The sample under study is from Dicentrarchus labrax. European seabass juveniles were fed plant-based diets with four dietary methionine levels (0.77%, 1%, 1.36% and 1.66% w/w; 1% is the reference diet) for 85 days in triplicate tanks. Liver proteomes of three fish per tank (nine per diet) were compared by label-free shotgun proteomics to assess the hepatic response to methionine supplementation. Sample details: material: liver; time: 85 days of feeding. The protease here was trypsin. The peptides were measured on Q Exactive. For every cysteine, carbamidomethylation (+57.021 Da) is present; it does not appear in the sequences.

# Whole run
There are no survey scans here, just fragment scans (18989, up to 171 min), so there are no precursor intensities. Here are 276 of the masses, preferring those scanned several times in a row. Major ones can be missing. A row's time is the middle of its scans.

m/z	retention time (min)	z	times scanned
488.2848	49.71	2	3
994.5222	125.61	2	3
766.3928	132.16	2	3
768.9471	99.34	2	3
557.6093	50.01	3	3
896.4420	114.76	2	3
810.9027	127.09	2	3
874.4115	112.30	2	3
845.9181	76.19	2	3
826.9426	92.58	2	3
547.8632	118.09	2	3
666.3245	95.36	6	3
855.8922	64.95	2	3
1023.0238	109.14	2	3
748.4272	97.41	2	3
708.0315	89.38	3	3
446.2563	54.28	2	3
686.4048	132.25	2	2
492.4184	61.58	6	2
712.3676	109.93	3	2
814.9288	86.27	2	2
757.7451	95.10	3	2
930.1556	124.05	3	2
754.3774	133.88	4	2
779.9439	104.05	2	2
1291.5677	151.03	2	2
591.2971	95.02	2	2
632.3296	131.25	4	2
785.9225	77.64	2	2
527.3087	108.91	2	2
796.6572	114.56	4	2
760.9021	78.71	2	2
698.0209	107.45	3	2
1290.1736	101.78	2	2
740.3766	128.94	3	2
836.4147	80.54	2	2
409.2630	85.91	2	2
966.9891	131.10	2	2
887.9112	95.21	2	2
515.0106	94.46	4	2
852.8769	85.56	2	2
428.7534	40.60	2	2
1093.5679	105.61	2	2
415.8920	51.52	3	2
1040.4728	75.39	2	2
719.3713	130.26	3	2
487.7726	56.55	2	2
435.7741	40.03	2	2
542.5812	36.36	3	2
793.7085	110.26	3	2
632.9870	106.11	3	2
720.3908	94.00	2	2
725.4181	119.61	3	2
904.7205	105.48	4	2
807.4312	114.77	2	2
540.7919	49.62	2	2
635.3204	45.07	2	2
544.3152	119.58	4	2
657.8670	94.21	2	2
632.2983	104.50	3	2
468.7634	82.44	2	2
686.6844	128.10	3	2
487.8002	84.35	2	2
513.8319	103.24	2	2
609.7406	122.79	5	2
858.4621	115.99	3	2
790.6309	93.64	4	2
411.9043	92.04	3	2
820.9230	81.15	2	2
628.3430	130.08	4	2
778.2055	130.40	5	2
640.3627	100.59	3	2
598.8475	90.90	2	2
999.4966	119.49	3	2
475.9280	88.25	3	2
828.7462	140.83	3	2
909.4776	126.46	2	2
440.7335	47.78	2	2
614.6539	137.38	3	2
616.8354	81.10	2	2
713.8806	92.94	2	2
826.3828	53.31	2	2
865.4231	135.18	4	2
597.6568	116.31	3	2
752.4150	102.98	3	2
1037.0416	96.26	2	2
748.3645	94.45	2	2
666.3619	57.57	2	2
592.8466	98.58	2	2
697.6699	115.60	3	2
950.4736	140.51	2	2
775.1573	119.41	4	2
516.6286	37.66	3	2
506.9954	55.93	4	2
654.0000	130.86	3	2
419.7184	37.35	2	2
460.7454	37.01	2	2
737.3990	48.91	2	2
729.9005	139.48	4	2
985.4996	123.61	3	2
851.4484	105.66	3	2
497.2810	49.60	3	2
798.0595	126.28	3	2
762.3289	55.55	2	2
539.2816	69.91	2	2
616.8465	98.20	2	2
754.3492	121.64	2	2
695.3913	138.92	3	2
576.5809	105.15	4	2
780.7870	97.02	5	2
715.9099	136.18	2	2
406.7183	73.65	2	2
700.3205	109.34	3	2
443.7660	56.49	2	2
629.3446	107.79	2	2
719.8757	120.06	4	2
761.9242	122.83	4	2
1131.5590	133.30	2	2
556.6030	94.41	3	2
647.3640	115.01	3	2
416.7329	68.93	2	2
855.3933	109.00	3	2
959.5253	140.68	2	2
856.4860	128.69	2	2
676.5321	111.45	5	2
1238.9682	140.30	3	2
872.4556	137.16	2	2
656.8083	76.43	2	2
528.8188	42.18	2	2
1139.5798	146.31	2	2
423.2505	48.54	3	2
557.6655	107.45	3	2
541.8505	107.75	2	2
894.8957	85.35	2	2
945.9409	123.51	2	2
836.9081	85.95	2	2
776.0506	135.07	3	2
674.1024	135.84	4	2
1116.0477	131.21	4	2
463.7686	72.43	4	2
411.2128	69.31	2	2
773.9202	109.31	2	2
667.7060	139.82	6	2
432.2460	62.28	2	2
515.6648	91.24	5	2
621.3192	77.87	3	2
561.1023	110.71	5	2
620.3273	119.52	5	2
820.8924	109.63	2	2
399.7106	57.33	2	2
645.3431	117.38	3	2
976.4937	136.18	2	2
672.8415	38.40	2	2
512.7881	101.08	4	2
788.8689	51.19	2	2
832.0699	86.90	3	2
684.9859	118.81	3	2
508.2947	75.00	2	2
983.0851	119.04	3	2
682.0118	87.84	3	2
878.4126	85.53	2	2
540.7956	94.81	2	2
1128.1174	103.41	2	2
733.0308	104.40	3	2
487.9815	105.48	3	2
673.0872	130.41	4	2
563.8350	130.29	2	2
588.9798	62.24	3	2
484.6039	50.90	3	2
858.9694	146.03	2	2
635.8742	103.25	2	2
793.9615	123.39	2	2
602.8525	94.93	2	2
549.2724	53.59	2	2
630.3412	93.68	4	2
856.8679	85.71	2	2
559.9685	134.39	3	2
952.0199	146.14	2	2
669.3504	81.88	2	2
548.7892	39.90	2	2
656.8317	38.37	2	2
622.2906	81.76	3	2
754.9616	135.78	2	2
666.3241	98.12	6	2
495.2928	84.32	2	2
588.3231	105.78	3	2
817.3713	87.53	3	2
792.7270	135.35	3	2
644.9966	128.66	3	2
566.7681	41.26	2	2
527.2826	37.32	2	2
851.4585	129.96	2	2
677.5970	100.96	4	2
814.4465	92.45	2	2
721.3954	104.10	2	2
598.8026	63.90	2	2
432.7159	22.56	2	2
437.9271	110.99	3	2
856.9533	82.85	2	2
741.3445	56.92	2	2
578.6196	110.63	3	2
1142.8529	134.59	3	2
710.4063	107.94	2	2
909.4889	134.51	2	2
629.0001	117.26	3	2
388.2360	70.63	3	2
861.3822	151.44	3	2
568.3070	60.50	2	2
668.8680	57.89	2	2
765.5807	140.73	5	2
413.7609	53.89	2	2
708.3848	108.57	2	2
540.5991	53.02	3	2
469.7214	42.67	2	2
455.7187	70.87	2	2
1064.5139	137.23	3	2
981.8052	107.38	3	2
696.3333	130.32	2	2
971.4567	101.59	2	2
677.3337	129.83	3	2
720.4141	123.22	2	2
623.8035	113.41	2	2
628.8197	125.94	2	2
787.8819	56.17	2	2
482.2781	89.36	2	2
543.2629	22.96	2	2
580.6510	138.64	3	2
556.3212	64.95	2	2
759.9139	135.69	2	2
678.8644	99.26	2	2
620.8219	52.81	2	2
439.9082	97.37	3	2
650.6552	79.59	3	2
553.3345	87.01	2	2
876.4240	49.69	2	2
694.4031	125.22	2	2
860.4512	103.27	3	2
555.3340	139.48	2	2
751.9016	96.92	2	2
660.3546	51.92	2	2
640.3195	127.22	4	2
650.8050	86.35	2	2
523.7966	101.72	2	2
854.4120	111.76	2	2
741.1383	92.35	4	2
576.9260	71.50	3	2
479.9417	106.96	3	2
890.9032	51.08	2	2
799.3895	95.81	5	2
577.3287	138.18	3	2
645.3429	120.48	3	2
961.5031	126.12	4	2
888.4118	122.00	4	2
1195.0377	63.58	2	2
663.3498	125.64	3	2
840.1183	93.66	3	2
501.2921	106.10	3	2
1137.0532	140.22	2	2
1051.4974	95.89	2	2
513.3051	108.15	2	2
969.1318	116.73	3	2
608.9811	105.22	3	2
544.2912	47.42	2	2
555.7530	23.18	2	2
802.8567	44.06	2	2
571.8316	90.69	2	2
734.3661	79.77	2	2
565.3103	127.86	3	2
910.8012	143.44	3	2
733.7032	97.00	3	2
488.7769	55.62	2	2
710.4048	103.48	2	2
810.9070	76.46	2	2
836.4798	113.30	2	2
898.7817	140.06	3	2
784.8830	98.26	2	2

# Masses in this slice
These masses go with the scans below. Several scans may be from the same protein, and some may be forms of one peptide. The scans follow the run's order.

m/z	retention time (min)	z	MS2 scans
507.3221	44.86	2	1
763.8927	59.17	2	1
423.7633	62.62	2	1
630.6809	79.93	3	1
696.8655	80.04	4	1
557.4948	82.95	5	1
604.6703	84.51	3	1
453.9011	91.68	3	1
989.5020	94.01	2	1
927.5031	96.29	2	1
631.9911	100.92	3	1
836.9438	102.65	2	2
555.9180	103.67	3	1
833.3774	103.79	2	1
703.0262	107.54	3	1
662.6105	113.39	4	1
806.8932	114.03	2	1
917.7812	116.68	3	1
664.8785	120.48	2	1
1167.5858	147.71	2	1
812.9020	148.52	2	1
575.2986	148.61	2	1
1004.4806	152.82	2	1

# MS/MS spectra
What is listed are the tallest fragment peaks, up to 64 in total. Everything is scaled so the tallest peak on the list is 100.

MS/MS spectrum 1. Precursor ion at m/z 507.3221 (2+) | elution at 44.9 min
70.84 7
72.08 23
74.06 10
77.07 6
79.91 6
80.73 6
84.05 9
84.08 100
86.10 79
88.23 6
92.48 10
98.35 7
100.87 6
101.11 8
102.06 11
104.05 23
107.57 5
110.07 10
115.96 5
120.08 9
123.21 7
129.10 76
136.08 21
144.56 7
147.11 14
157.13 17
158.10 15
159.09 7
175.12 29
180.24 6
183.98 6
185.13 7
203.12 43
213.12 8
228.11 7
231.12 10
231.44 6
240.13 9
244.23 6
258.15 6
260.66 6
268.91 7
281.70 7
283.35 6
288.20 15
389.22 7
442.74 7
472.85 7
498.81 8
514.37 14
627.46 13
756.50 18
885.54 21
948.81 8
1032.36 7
Peak identities:
175.12: y1
288.20: y2
514.37: y4
627.46: y5
756.50: y6
885.54: y7
258.15: b2
240.13: b2-18
101.11: a1
498.81: precursor-17(2+)
84.05: Imm-E-18
84.08: Imm-K-17
86.10: Imm-L/I
102.06: Imm-E
Possible sequences:
1. KEEILIIR (99%)

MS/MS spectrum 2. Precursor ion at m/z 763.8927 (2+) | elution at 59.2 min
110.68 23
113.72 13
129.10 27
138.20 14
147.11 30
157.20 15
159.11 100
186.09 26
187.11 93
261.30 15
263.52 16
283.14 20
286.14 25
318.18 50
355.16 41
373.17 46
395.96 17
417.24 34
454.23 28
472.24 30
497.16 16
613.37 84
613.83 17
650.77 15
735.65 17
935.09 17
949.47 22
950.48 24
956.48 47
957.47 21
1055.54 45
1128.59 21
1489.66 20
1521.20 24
Peak identities:
147.11: y1
318.18: y3
417.24: y4
613.37: y6
956.48: y9
1055.54: y10
187.11: b2
373.17: b4
472.24: b5
129.10: y1-18
355.16: b4-18
454.23: b5-18
159.11: a2
286.14: VAD internal
Possible sequences:
1. SVADVVNNDPVVGNK (99%)

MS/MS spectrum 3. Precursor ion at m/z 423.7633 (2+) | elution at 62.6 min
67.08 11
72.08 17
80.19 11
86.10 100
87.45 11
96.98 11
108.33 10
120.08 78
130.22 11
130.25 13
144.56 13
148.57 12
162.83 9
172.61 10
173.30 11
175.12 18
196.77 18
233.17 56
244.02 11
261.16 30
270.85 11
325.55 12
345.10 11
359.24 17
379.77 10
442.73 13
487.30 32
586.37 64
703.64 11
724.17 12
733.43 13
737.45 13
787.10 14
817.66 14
Peak identities:
175.12: y1
359.24: y3
487.30: y4
586.37: y5
733.43: y6
261.16: b2
233.17: a2
72.08: Imm-V
86.10: Imm-L/I
120.08: Imm-F
Possible sequences:
1. LFVQALR (99%)

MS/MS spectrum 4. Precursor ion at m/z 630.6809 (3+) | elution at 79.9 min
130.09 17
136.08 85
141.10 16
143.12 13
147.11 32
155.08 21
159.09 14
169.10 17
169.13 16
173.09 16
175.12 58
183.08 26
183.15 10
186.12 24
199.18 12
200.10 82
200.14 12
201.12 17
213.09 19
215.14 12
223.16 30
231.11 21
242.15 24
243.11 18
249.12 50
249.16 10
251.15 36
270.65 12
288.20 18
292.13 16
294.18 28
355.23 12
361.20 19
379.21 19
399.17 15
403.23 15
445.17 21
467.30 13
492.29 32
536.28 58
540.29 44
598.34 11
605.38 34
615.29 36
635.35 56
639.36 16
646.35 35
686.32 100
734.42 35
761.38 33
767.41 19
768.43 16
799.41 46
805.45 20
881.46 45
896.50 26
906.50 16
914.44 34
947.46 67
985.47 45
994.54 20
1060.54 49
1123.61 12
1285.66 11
Peak identities:
175.12: y1
403.23: y3
540.29: y4
270.65: y4(2+)
639.36: y5
767.41: y6
881.46: y7
994.54: y8
1285.66: y10
251.15: b2
379.21: b3
492.29: b4
605.38: b5
768.43: b6
896.50: b7
361.20: b3-18
223.16: a2
355.23: LQI internal
136.08: Imm-Y
Possible sequences:
1. HLQIIYQINQVHLDR (99%)

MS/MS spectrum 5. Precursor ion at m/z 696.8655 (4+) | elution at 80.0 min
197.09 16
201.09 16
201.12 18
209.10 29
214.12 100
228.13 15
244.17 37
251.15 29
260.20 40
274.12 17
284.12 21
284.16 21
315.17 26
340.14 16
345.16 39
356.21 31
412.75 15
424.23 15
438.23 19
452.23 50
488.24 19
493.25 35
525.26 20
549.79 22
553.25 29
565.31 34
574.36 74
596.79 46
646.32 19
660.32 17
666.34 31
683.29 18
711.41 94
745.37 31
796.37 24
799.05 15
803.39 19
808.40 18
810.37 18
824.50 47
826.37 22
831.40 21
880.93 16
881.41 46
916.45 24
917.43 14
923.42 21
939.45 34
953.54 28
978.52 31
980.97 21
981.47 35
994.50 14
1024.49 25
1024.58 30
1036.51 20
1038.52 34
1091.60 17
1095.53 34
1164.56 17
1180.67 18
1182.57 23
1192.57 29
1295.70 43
Peak identities:
260.20: y2
244.17: y4(2+)
574.36: y5
711.41: y6
356.21: y6(2+)
824.50: y7
412.75: y7(2+)
953.54: y8
1024.58: y9
1180.67: y11
1295.70: y12
214.12: b2
345.16: b3
553.25: b5
666.34: b6
826.37: b7
939.45: b8
1038.52: b9
1095.53: b10
1182.57: b11
660.32: b12(2+)
745.37: b14(2+)
831.40: b16(2+)
880.93: b17(2+)
916.45: b18(2+)
980.97: b19(2+)
197.09: b2-17
1164.56: b11-18
525.26: a5
201.09: AE internal
209.10: AH internal
228.13: NI internal
251.15: HL internal
274.12: LC internal
315.17: SNI internal
340.14: MAH internal
452.23: IHSN internal
981.47: b19(2+) iso1
Possible sequences:
1. VNMAHLCIVGSHAVN[Deamidated]GVAEIHSNIIK (99%)

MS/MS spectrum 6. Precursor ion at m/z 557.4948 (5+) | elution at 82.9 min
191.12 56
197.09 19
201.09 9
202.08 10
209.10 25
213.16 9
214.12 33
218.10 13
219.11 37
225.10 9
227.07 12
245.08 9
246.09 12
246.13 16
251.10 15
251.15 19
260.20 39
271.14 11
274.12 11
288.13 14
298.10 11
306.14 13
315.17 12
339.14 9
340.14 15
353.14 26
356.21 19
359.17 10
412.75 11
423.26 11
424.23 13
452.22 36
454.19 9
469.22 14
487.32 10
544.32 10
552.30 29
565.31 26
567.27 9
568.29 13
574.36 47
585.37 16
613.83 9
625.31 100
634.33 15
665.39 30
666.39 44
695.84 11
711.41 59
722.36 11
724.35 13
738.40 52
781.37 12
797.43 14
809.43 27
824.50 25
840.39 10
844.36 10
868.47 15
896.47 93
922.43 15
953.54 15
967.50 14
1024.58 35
Compared with scan 5, the neutral mass is about 1.00 Da lighter. The peaks in common include that scan's y2, y5, y6, y6(2+), y7, y7(2+), y8 and y9.
Peak identities:
260.20: y2
487.32: y4
574.36: y5
711.41: y6
356.21: y6(2+)
824.50: y7
412.75: y7(2+)
953.54: y8
1024.58: y9
214.12: b2
695.84: b13(2+)
197.09: b2-17
922.43: b8-17
271.14: VNG internal
315.17: SNI internal
339.14: HSN internal
340.14: MAH internal
452.22: IHSN internal
454.19: NMAH internal
Possible sequences:
1. VNMAHLCIVGSHAVNGVAEIHSNIIK (90%)

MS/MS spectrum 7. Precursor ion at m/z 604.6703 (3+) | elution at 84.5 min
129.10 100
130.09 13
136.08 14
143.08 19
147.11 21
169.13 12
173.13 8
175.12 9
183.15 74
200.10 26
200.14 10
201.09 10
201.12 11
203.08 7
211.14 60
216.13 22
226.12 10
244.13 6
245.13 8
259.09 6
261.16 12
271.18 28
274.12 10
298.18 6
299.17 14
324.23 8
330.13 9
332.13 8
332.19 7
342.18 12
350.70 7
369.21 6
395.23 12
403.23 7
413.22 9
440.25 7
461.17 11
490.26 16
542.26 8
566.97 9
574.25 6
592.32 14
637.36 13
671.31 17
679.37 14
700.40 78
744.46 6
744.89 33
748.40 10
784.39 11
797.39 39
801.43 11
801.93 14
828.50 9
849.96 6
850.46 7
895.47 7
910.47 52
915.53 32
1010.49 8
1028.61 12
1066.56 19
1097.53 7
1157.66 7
Peak identities:
147.11: y1
261.16: y2
332.19: y3
403.23: y4
490.26: y5
700.40: y7
350.70: y7(2+)
828.50: y8
915.53: y9
1028.61: y10
1157.66: y11
679.37: y13(2+)
744.89: y14(2+)
801.43: y15(2+)
849.96: y16(2+)
566.97: y16(3+)
211.14: b2
324.23: b3
784.39: b7
129.10: y1-18
130.09: y1-17
244.13: y2-17
183.15: a2
143.08: AA internal
173.13: IS-28 internal
201.09: AE internal
201.12: IS internal
203.08: MA internal
216.13: SK internal
245.13: LM internal
259.09: EE internal
298.18: PLS internal
330.13: AEE internal
332.13: MAE internal
342.18: PLM internal
369.21: PLSA internal
413.22: PLMA internal
440.25: PLSAA internal
461.17: MAEE internal
542.26: PLMAE internal
671.31: PLMAEE internal
801.93: y15(2+) iso1
850.46: y16(2+) iso1
Possible sequences:
1. LPLMAEEISKPLSAANK (99%)

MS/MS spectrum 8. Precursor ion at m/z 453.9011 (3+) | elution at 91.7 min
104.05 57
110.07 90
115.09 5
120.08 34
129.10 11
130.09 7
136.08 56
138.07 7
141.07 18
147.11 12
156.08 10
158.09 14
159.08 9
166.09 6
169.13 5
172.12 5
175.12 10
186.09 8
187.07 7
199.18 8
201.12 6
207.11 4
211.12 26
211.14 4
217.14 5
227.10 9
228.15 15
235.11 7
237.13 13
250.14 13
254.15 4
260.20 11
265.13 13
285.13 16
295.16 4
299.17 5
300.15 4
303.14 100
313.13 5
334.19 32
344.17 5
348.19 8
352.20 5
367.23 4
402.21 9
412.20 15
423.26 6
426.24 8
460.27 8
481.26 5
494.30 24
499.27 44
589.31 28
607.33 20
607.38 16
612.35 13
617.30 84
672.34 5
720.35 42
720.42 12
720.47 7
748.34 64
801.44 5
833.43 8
Peak identities:
166.09: y1
303.14: y2
402.21: y3
499.27: y4
250.14: y4(2+)
612.35: y5
228.15: b2
617.30: b5
748.34: b6
285.13: y2-18
481.26: y4-18
211.12: b2-17
589.31: a5
720.35: a6
211.14: LP internal
227.10: PE internal
237.13: VH internal
334.19: PVH internal
104.05: Imm-M
110.07: Imm-H
120.08: Imm-F
136.08: Imm-Y
Possible sequences:
1. ARPEYMLPVHF (99%)

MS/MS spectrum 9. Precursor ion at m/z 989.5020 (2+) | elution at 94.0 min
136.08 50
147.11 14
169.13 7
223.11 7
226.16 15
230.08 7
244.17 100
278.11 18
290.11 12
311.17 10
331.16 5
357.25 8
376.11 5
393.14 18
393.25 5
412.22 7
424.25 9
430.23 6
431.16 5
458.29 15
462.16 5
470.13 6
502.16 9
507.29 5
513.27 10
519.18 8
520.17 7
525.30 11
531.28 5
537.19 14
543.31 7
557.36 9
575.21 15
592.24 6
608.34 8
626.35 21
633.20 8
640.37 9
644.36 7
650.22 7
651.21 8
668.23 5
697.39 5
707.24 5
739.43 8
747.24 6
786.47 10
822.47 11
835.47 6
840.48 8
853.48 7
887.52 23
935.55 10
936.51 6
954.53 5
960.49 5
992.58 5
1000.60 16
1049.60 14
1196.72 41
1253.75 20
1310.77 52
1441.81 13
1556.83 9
Peak identities:
147.11: y1
244.17: y2
357.25: y3
458.29: y4
557.36: y5
786.47: y7
887.52: y8
1000.60: y9
1196.72: y11
1253.75: y12
1310.77: y13
1441.81: y14
1556.83: y15
537.19: b5
668.23: b6
226.16: y2-18
290.11: b3-18
519.18: b5-18
520.17: b5-17
650.22: b6-18
651.21: b6-17
707.24: b7-18
230.08: ND internal
278.11: YN internal
311.17: GGPV internal
331.16: TTQ internal
393.14: YND internal
430.23: TTQV internal
640.37: PVITTQ internal
136.08: Imm-Y
Possible sequences:
1. GSYNDMGGPVITTQVTIPK (99%)

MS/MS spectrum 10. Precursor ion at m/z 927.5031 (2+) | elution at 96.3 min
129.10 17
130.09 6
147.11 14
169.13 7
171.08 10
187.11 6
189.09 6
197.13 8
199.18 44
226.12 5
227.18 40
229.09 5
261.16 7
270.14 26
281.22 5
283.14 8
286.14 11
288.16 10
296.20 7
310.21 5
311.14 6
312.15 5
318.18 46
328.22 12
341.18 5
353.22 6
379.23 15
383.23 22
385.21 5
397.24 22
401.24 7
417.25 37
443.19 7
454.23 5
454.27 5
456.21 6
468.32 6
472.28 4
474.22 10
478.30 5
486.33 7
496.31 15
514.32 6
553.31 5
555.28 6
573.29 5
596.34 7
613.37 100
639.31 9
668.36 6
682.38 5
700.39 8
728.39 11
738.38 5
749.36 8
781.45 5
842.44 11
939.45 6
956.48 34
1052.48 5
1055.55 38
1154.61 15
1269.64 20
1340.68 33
Compared with scan 2, the neutral mass is about 327.22 Da heavier. Recurring here: that scan's y1, y3, y4, y6, y9 and y10. Shifted by that mass: that scan's b2 to 514.32 (b5 here), b4 to 700.39 (b7 here).
Peak identities:
147.11: y1
261.16: y2
318.18: y3
417.25: y4
613.37: y6
728.39: y7
842.44: y8
956.48: y9
1055.55: y10
1154.61: y11
1269.64: y12
1340.68: y13
227.18: b2
328.22: b3
514.32: b5
700.39: b7
129.10: y1-18
130.09: y1-17
596.34: y6-17
939.45: y9-17
310.21: b3-18
397.24: b4-18
496.31: b5-18
682.38: b7-18
781.45: b8-18
199.18: a2
486.33: a5
169.13: PV-28 internal
171.08: TS-18 internal
187.11: SV internal
189.09: TS internal
197.13: PV internal
229.09: NN internal
270.14: TSV-18 internal
286.14: VAD internal
288.16: TSV internal
296.20: PVV internal
312.15: DPV internal
353.22: PVVG internal
385.21: VADV internal
401.24: ITSV internal
443.19: VNND internal
Possible sequences:
1. LITSVADVVNNDPVVGNK (99%)

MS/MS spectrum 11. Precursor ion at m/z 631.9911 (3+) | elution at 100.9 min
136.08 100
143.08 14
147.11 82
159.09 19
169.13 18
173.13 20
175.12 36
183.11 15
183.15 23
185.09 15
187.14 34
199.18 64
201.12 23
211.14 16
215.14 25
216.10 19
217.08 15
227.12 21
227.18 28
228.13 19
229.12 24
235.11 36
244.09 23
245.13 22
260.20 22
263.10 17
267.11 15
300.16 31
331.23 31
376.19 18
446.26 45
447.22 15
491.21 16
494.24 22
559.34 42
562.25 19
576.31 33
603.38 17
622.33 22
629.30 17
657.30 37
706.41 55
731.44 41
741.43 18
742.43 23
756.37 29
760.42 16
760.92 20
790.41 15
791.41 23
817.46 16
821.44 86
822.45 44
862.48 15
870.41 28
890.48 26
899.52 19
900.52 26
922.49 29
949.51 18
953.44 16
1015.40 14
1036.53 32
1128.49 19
Peak identities: none
Possible sequences: no confident match

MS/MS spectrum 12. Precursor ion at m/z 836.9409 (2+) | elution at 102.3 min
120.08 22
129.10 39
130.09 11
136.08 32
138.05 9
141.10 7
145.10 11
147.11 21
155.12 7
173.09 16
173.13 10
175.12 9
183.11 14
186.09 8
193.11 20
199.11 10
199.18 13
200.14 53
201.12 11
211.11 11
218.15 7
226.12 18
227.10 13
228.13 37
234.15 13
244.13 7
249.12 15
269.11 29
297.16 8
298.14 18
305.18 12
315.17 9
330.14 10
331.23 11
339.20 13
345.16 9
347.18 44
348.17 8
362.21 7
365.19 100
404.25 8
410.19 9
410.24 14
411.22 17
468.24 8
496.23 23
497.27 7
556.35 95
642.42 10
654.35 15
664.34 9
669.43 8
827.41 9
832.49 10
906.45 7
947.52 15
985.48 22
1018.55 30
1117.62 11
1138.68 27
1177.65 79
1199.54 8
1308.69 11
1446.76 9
Peak identities:
147.11: y1
234.15: y2
305.18: y3
404.25: y4
654.35: y6
1177.65: y11
1308.69: y12
228.13: b2
365.19: b3
496.23: b4
906.45: b8
129.10: y1-18
130.09: y1-17
211.11: b2-17
347.18: b3-18
348.17: b3-17
200.14: a2
468.24: a4
173.13: IS-28 internal
183.11: IS-18 internal
201.12: IS internal
269.11: HM internal
298.14: PAE internal
411.22: PAEI internal
136.08: Imm-Y
Possible sequences:
1. NLHMPAEIISYVASK (99%)

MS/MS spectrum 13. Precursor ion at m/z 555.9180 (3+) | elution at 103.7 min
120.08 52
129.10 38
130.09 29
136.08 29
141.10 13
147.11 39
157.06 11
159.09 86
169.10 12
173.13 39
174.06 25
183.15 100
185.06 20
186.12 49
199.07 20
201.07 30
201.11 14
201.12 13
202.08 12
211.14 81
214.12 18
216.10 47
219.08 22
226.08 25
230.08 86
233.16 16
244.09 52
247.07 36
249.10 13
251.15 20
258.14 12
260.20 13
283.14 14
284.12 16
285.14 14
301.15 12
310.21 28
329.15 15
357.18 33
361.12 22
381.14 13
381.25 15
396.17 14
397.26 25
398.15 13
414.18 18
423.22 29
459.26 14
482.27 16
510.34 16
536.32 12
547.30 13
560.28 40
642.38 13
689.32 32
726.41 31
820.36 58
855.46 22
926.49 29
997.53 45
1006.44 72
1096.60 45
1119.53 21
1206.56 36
Peak identities:
147.11: y1
423.22: y3
560.28: y4
689.32: y5
820.36: y6
1006.44: y7
1119.53: y8
1206.56: y9
247.07: b2
361.12: b3
129.10: y1-18
130.09: y1-17
258.14: y2-18
219.08: a2
283.14: NVS-18 internal
301.15: NVS internal
329.15: DNV internal
396.17: EHF-18 internal
398.15: MEH internal
414.18: EHF internal
120.08: Imm-F
159.09: Imm-W
Possible sequences:
1. MDNVSLWMEHFEK (99%)

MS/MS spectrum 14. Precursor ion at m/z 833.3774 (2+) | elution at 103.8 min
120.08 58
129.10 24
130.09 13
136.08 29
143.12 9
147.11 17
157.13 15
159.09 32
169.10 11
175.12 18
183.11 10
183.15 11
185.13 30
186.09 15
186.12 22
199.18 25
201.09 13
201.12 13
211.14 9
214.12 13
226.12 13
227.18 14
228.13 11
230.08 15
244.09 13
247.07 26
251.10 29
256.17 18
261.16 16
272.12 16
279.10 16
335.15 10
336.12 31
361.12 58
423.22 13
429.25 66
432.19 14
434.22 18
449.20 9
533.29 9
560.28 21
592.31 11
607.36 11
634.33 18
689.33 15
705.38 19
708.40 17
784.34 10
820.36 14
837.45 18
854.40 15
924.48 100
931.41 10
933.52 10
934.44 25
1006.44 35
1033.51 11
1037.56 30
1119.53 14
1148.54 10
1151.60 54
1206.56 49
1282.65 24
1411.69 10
The same neutral mass as scan 13, in a different charge state and at about the same time. Shared peaks include that scan's y1, y3, y4, y5, y6, y7, y8 and y9.
Peak identities:
147.11: y1
423.22: y3
560.28: y4
689.33: y5
820.36: y6
1006.44: y7
1119.53: y8
1206.56: y9
247.07: b2
361.12: b3
129.10: y1-18
130.09: y1-17
120.08: Imm-F
159.09: Imm-W
Possible sequences:
1. MDNVSLWMEHFEK (99%)

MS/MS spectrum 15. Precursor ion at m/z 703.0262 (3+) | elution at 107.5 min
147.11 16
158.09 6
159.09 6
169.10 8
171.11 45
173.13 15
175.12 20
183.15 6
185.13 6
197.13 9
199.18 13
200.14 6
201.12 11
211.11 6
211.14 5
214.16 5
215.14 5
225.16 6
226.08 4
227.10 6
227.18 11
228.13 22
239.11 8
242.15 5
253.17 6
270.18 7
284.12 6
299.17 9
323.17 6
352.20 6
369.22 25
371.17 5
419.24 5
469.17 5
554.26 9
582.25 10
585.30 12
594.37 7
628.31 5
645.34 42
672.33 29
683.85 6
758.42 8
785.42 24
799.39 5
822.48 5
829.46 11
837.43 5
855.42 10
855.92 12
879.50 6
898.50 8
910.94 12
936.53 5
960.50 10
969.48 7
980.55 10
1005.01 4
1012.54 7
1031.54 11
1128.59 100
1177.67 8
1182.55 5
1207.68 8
Peak identities:
175.12: y1
419.24: y3
645.34: y5
323.17: y5(2+)
758.42: y6
829.46: y7
960.50: y8
1031.54: y9
1128.59: y10
683.85: y12(2+)
855.42: y15(2+)
171.11: b2
270.18: b3
158.09: y1-17
628.31: y5-17
910.94: y16-17(2+)
169.10: PA internal
183.15: IP-28 internal
185.13: AI internal
200.14: VQ-28 internal
211.14: IP internal
214.16: QL-28 internal
227.10: PE internal
228.13: VQ internal
239.11: TH internal
242.15: QL internal
299.17: AVQ internal
371.17: PAMA internal
469.17: N[Deamidated]DTH internal
855.92: y15(2+) iso1
Possible sequences:
1. VAVQLN[Deamidated]DTHPAMAIPELMR (95%)

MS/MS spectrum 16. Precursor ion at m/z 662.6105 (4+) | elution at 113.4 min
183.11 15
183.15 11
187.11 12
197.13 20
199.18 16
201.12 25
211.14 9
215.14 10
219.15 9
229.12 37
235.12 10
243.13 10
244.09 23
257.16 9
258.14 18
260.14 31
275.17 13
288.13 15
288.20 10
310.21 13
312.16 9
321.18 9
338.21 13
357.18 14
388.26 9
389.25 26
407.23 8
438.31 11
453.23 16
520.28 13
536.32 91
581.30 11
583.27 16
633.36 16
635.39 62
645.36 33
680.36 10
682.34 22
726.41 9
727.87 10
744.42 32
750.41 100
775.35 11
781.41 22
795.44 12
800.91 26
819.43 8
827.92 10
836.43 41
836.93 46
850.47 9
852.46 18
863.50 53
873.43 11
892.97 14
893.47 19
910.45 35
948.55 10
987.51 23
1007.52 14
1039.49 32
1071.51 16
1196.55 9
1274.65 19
Peak identities:
288.20: y2
389.25: y3
536.32: y4
635.39: y5
750.41: y6
863.50: y7
438.31: b4
795.44: b8
852.46: b9
1274.65: b13
800.91: b16(2+)
836.43: b17(2+)
892.97: b18(2+)
211.14: b4-17(2+)
727.87: b15-18(2+)
827.92: b17-17(2+)
244.09: AGD internal
310.21: PVI internal
836.93: b17(2+) iso1
893.47: b18(2+) iso1
Possible sequences:
1. KPVINAGDGVGEHPTQALLDVFTIR (99%)

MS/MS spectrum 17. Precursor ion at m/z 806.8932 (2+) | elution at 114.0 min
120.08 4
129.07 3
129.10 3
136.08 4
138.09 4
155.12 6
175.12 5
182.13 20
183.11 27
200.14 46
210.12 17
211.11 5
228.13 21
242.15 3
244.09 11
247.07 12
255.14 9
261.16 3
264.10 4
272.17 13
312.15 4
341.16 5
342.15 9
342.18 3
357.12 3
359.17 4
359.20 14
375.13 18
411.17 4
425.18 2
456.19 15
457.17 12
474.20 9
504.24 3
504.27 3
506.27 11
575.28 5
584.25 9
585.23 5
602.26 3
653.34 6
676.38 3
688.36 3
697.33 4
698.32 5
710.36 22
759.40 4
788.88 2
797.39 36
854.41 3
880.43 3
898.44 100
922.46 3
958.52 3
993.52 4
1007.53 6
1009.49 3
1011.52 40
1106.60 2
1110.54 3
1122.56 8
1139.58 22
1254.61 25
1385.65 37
Peak identities:
175.12: y1
272.17: y2
359.20: y3
506.27: y4
653.34: y5
710.36: y6
797.39: y7
898.44: y8
1011.52: y9
1139.58: y10
1254.61: y11
1385.65: y12
228.13: b2
359.17: b3
474.20: b4
602.26: b5
255.14: y2-17
342.18: y3-17
880.43: y8-18
993.52: y9-18
1122.56: y10-17
210.12: b2-18
211.11: b2-17
341.16: b3-18
342.15: b3-17
456.19: b4-18
457.17: b4-17
584.25: b5-18
585.23: b5-17
697.33: b6-18
698.32: b6-17
200.14: a2
242.15: QI internal
244.09: DQ internal
247.07: MD internal
375.13: MDQ internal
120.08: Imm-F
Possible sequences:
1. QVMDQITSGFFSPR (99%)

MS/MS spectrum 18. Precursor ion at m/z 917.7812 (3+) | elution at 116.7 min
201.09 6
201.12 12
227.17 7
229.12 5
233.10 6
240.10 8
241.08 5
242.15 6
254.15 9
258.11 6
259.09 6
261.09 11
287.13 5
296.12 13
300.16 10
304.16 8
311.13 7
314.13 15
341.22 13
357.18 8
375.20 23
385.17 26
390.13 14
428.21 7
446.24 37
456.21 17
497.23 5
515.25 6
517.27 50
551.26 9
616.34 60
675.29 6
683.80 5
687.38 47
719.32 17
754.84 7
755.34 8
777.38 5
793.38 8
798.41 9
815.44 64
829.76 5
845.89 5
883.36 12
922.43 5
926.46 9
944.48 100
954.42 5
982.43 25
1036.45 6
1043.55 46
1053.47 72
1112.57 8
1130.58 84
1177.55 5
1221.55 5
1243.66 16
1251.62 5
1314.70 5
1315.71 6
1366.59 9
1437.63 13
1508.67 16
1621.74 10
Peak identities:
304.16: y2
375.20: y3
446.24: y4
517.27: y5
616.34: y6
687.38: y7
815.44: y8
944.48: y9
1043.55: y10
1130.58: y11
1243.66: y12
1314.70: y13
261.09: b2
390.13: b3
883.36: b7
982.43: b8
1053.47: b9
1366.59: b12
683.80: b12(2+)
1437.63: b13
719.32: b13(2+)
1508.67: b14
754.84: b14(2+)
1621.74: b15
287.13: y2-17
798.41: y8-17
926.46: y9-18
1112.57: y11-18
1036.45: b9-17
675.29: b12-17(2+)
845.89: b16-18(2+)
233.10: a2
201.09: EA internal
201.12: LS internal
229.12: VE internal
240.10: EQ-18 internal
241.08: EE-18 internal
242.15: AVA internal
258.11: EQ internal
259.09: EE internal
296.12: PSE-18 internal
314.13: PSE internal
357.18: EIN internal
385.17: APSE internal
428.21: VEQA internal
456.21: PSEAA internal
755.34: b14(2+) iso1
1315.71: y13 iso1
Possible sequences:
1. MEEINEHVAPSEAALSVEQAVAAAER (99%)

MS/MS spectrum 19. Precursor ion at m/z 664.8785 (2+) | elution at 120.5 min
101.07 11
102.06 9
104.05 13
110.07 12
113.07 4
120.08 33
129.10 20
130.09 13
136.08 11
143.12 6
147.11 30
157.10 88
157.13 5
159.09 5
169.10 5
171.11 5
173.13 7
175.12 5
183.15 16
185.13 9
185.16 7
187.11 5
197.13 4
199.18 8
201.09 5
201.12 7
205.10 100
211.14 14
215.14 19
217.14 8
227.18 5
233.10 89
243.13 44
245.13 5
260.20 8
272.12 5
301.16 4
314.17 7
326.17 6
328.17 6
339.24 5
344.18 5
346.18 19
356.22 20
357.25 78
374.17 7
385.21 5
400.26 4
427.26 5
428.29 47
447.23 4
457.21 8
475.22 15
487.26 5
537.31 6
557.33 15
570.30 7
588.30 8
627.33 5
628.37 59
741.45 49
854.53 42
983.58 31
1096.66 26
Peak identities:
147.11: y1
260.20: y2
357.25: y3
428.29: y4
557.33: y5
628.37: y6
741.45: y7
854.53: y8
983.58: y9
1096.66: y10
233.10: b2
346.18: b3
475.22: b4
588.30: b5
129.10: y1-18
130.09: y1-17
339.24: y3-18
328.17: b3-18
457.21: b4-18
570.30: b5-18
205.10: a2
447.23: a4
157.13: IA-28 internal
169.10: AP internal
183.15: PI-28 internal
185.13: IA internal
199.18: LI-28 internal
201.09: AE internal
211.14: PI internal
215.14: LE-28 internal
217.14: ML-28 internal
227.18: LI internal
243.13: LE internal
245.13: ML internal
272.12: AEA internal
314.17: IAE internal
356.22: LEL internal
374.17: MLE internal
385.21: IAEA internal
427.26: ELIA internal
487.26: MLEL internal
102.06: Imm-E
104.05: Imm-M
Possible sequences:
1. TMLELIAEAPIK (99%)

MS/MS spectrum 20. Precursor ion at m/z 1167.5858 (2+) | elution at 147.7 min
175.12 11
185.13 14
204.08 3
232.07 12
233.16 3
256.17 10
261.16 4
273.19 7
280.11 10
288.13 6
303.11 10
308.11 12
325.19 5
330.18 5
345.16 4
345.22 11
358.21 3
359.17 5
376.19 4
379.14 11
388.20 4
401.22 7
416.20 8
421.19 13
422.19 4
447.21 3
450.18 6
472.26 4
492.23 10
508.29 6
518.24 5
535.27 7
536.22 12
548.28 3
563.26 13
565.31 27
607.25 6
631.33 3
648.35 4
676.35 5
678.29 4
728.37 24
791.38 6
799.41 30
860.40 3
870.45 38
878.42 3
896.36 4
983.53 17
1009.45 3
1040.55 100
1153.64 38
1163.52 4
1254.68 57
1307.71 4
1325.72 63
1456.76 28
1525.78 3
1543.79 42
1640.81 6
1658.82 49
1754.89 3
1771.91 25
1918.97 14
Peak identities:
175.12: y1
345.22: y3
508.29: y4
565.31: y5
728.37: y6
799.41: y7
870.45: y8
983.53: y9
1040.55: y10
1153.64: y11
1254.68: y12
1325.72: y13
1456.76: y14
1543.79: y15
1658.82: y16
1771.91: y17
1918.97: y18
185.13: b2
256.17: b3
416.20: b4
563.26: b5
676.35: b6
791.38: b7
1009.45: b9
548.28: y5-17
1307.71: y13-18
1525.78: y15-18
1640.81: y16-18
860.40: b8-18
1163.52: b11-18
388.20: a4
535.27: a5
648.35: a6
204.08: AC-28 internal
232.07: AC internal
233.16: FL-28 internal
261.16: FL internal
280.11: CF-28 internal
303.11: AAC internal
308.11: CF internal
376.19: FLD internal
379.14: ACF internal
421.19: CFL internal
450.18: AACF internal
492.23: ACFL internal
536.22: CFLD internal
Possible sequences:
1. LAACFLDSMATLGLAAYGYGIR (99%)

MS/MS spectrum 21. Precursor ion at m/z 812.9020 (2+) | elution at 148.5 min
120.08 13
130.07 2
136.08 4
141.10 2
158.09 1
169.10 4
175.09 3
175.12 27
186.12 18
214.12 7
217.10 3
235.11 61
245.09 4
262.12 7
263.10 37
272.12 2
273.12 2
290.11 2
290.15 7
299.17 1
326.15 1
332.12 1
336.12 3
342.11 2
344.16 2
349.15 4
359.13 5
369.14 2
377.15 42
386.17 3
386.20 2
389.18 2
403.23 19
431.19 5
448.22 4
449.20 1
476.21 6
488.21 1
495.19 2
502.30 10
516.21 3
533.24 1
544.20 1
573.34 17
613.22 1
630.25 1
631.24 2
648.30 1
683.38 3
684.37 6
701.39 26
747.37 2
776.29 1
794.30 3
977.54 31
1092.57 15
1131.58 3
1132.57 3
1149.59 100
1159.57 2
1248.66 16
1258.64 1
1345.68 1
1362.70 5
Peak identities:
175.12: y1
290.15: y2
403.23: y3
502.30: y4
573.34: y5
701.39: y6
977.54: y8
1092.57: y9
1149.59: y10
1248.66: y11
1362.70: y12
263.10: b2
377.15: b3
476.21: b4
533.24: b5
158.09: y1-17
273.12: y2-17
386.20: y3-17
683.38: y6-18
684.37: y6-17
1131.58: y10-18
1132.57: y10-17
1345.68: y12-17
245.09: b2-18
359.13: b3-18
516.21: b5-17
630.25: b6-18
631.24: b6-17
794.30: b7-17
235.11: a2
349.15: a3
448.22: a4
186.12: NV-28 internal
214.12: NV internal
262.12: FN internal
272.12: VGD internal
299.17: QAV internal
336.12: GDY internal
386.17: NVGD internal
120.08: Imm-F
136.08: Imm-Y
Possible sequences:
1. DFNVGDYIQAVLDR (99%)

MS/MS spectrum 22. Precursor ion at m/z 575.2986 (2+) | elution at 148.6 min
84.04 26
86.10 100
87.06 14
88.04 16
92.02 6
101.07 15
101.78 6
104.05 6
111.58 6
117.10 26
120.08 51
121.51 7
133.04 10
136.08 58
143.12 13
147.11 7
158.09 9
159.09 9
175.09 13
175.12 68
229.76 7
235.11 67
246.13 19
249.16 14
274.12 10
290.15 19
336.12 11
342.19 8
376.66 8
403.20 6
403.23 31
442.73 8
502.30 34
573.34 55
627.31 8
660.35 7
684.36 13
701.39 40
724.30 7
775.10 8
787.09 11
Relative to scan 21, this peptide measures about 475.21 Da lighter. The peaks in common include scan 21's y1, y2, y3, y4, y5 and y6.
Peak identities:
175.12: y1
290.15: y2
403.23: y3
502.30: y4
573.34: y5
701.39: y6
336.12: b3
158.09: y1-17
684.36: y6-17
342.19: y6-18(2+)
84.04: Imm-Q-17
86.10: Imm-L/I
88.04: Imm-D
101.07: Imm-Q
136.08: Imm-Y
Possible sequences:
1. GDYIQAVLDR (99%)

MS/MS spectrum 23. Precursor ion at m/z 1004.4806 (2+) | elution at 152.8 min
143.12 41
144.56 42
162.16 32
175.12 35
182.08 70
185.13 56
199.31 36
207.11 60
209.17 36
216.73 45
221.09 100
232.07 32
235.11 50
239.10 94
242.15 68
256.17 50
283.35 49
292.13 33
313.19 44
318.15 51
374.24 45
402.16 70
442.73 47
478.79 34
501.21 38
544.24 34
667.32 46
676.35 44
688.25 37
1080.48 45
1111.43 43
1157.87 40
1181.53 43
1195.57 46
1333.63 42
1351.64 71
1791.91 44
Compared with scan 20, the neutral mass is about 326.21 Da lighter. Recurring here: that scan's b2, b3 and b6. Shifted by that mass: that scan's y4 to 182.08 (y1 here), y5 to 239.10 (y2 here), y6 to 402.16 (y3 here), y8 to 544.24 (y5 here).
Peak identities:
182.08: y1
239.10: y2
402.16: y3
544.24: y5
185.13: b2
256.17: b3
676.35: b6
1080.48: b10
1181.53: b11
1351.64: b13
221.09: y2-18
1333.63: b13-18
242.15: GLA internal
292.13: AYG internal
313.19: GLAA internal
Possible sequences:
1. LAACFLDSMATLGLAAYGY (99%)

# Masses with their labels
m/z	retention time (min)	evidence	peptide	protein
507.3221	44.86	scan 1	KEEILIIR	cad
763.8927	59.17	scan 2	SVADVVNNDPVVGNK	pygl
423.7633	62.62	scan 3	LFVQALR	cad
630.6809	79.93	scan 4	HLQIIYQINQVHLDR	pygl
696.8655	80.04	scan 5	VNMAHLCIVGSHAVN[Deamidated]GVAEIHSNIIK	pygl
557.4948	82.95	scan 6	VNMAHLCIVGSHAVNGVAEIHSNIIK	pygl
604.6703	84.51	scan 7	LPLMAEEISKPLSAANK	Flotillin (A0A8C4DMV7)
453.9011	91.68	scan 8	ARPEYMLPVHF	pygl
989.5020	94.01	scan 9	GSYNDMGGPVITTQVTIPK	hnrnpk
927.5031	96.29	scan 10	LITSVADVVNNDPVVGNK	pygl
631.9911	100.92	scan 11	not assigned	-
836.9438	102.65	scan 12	NLHMPAEIISYVASK	cad
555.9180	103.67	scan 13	MDNVSLWMEHFEK	cad
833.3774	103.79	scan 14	MDNVSLWMEHFEK	cad
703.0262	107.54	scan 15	VAVQLN[Deamidated]DTHPAMAIPELMR	pygl
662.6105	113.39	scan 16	KPVINAGDGVGEHPTQALLDVFTIR	cad
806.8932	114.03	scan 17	QVMDQITSGFFSPR	pygl
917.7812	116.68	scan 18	MEEINEHVAPSEAALSVEQAVAAAER	cad
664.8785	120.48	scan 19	TMLELIAEAPIK	hnrnpk
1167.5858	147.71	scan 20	LAACFLDSMATLGLAAYGYGIR	pygl
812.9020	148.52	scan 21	DFNVGDYIQAVLDR	pygl
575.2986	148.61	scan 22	GDYIQAVLDR	pygl
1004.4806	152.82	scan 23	LAACFLDSMATLGLAAYGY	pygl

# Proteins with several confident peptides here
- Scans 1, 3, 12, 13, 14, 16 and 18: 6 peptides of Multifunctional protein CAD (cad, A0A8C4HKD8). These scans cover residues 529-554, 1447-1453, 1580-1592, 1630-1637, 2056-2080 and 2124-2138 of its 2240 residues.
- Scans 2, 4, 5, 6, 8, 10, 15, 17, 20, 21, 22 and 23: 11 peptides of Alpha-1,4 glucan phosphorylase (pygl, A0A8C4IMS3). These scans cover residues 179-200, 232-242, 296-309, 371-389, 437-451, 477-502, 660-677 and 778-791 of its 892 residues.
- Scans 9 and 19: 2 peptides of Heterogeneous nuclear ribonucleoprotein K (hnrnpk, A0A8P4K7X4). These scans cover residues 199-210 and 354-372 of its 448 residues.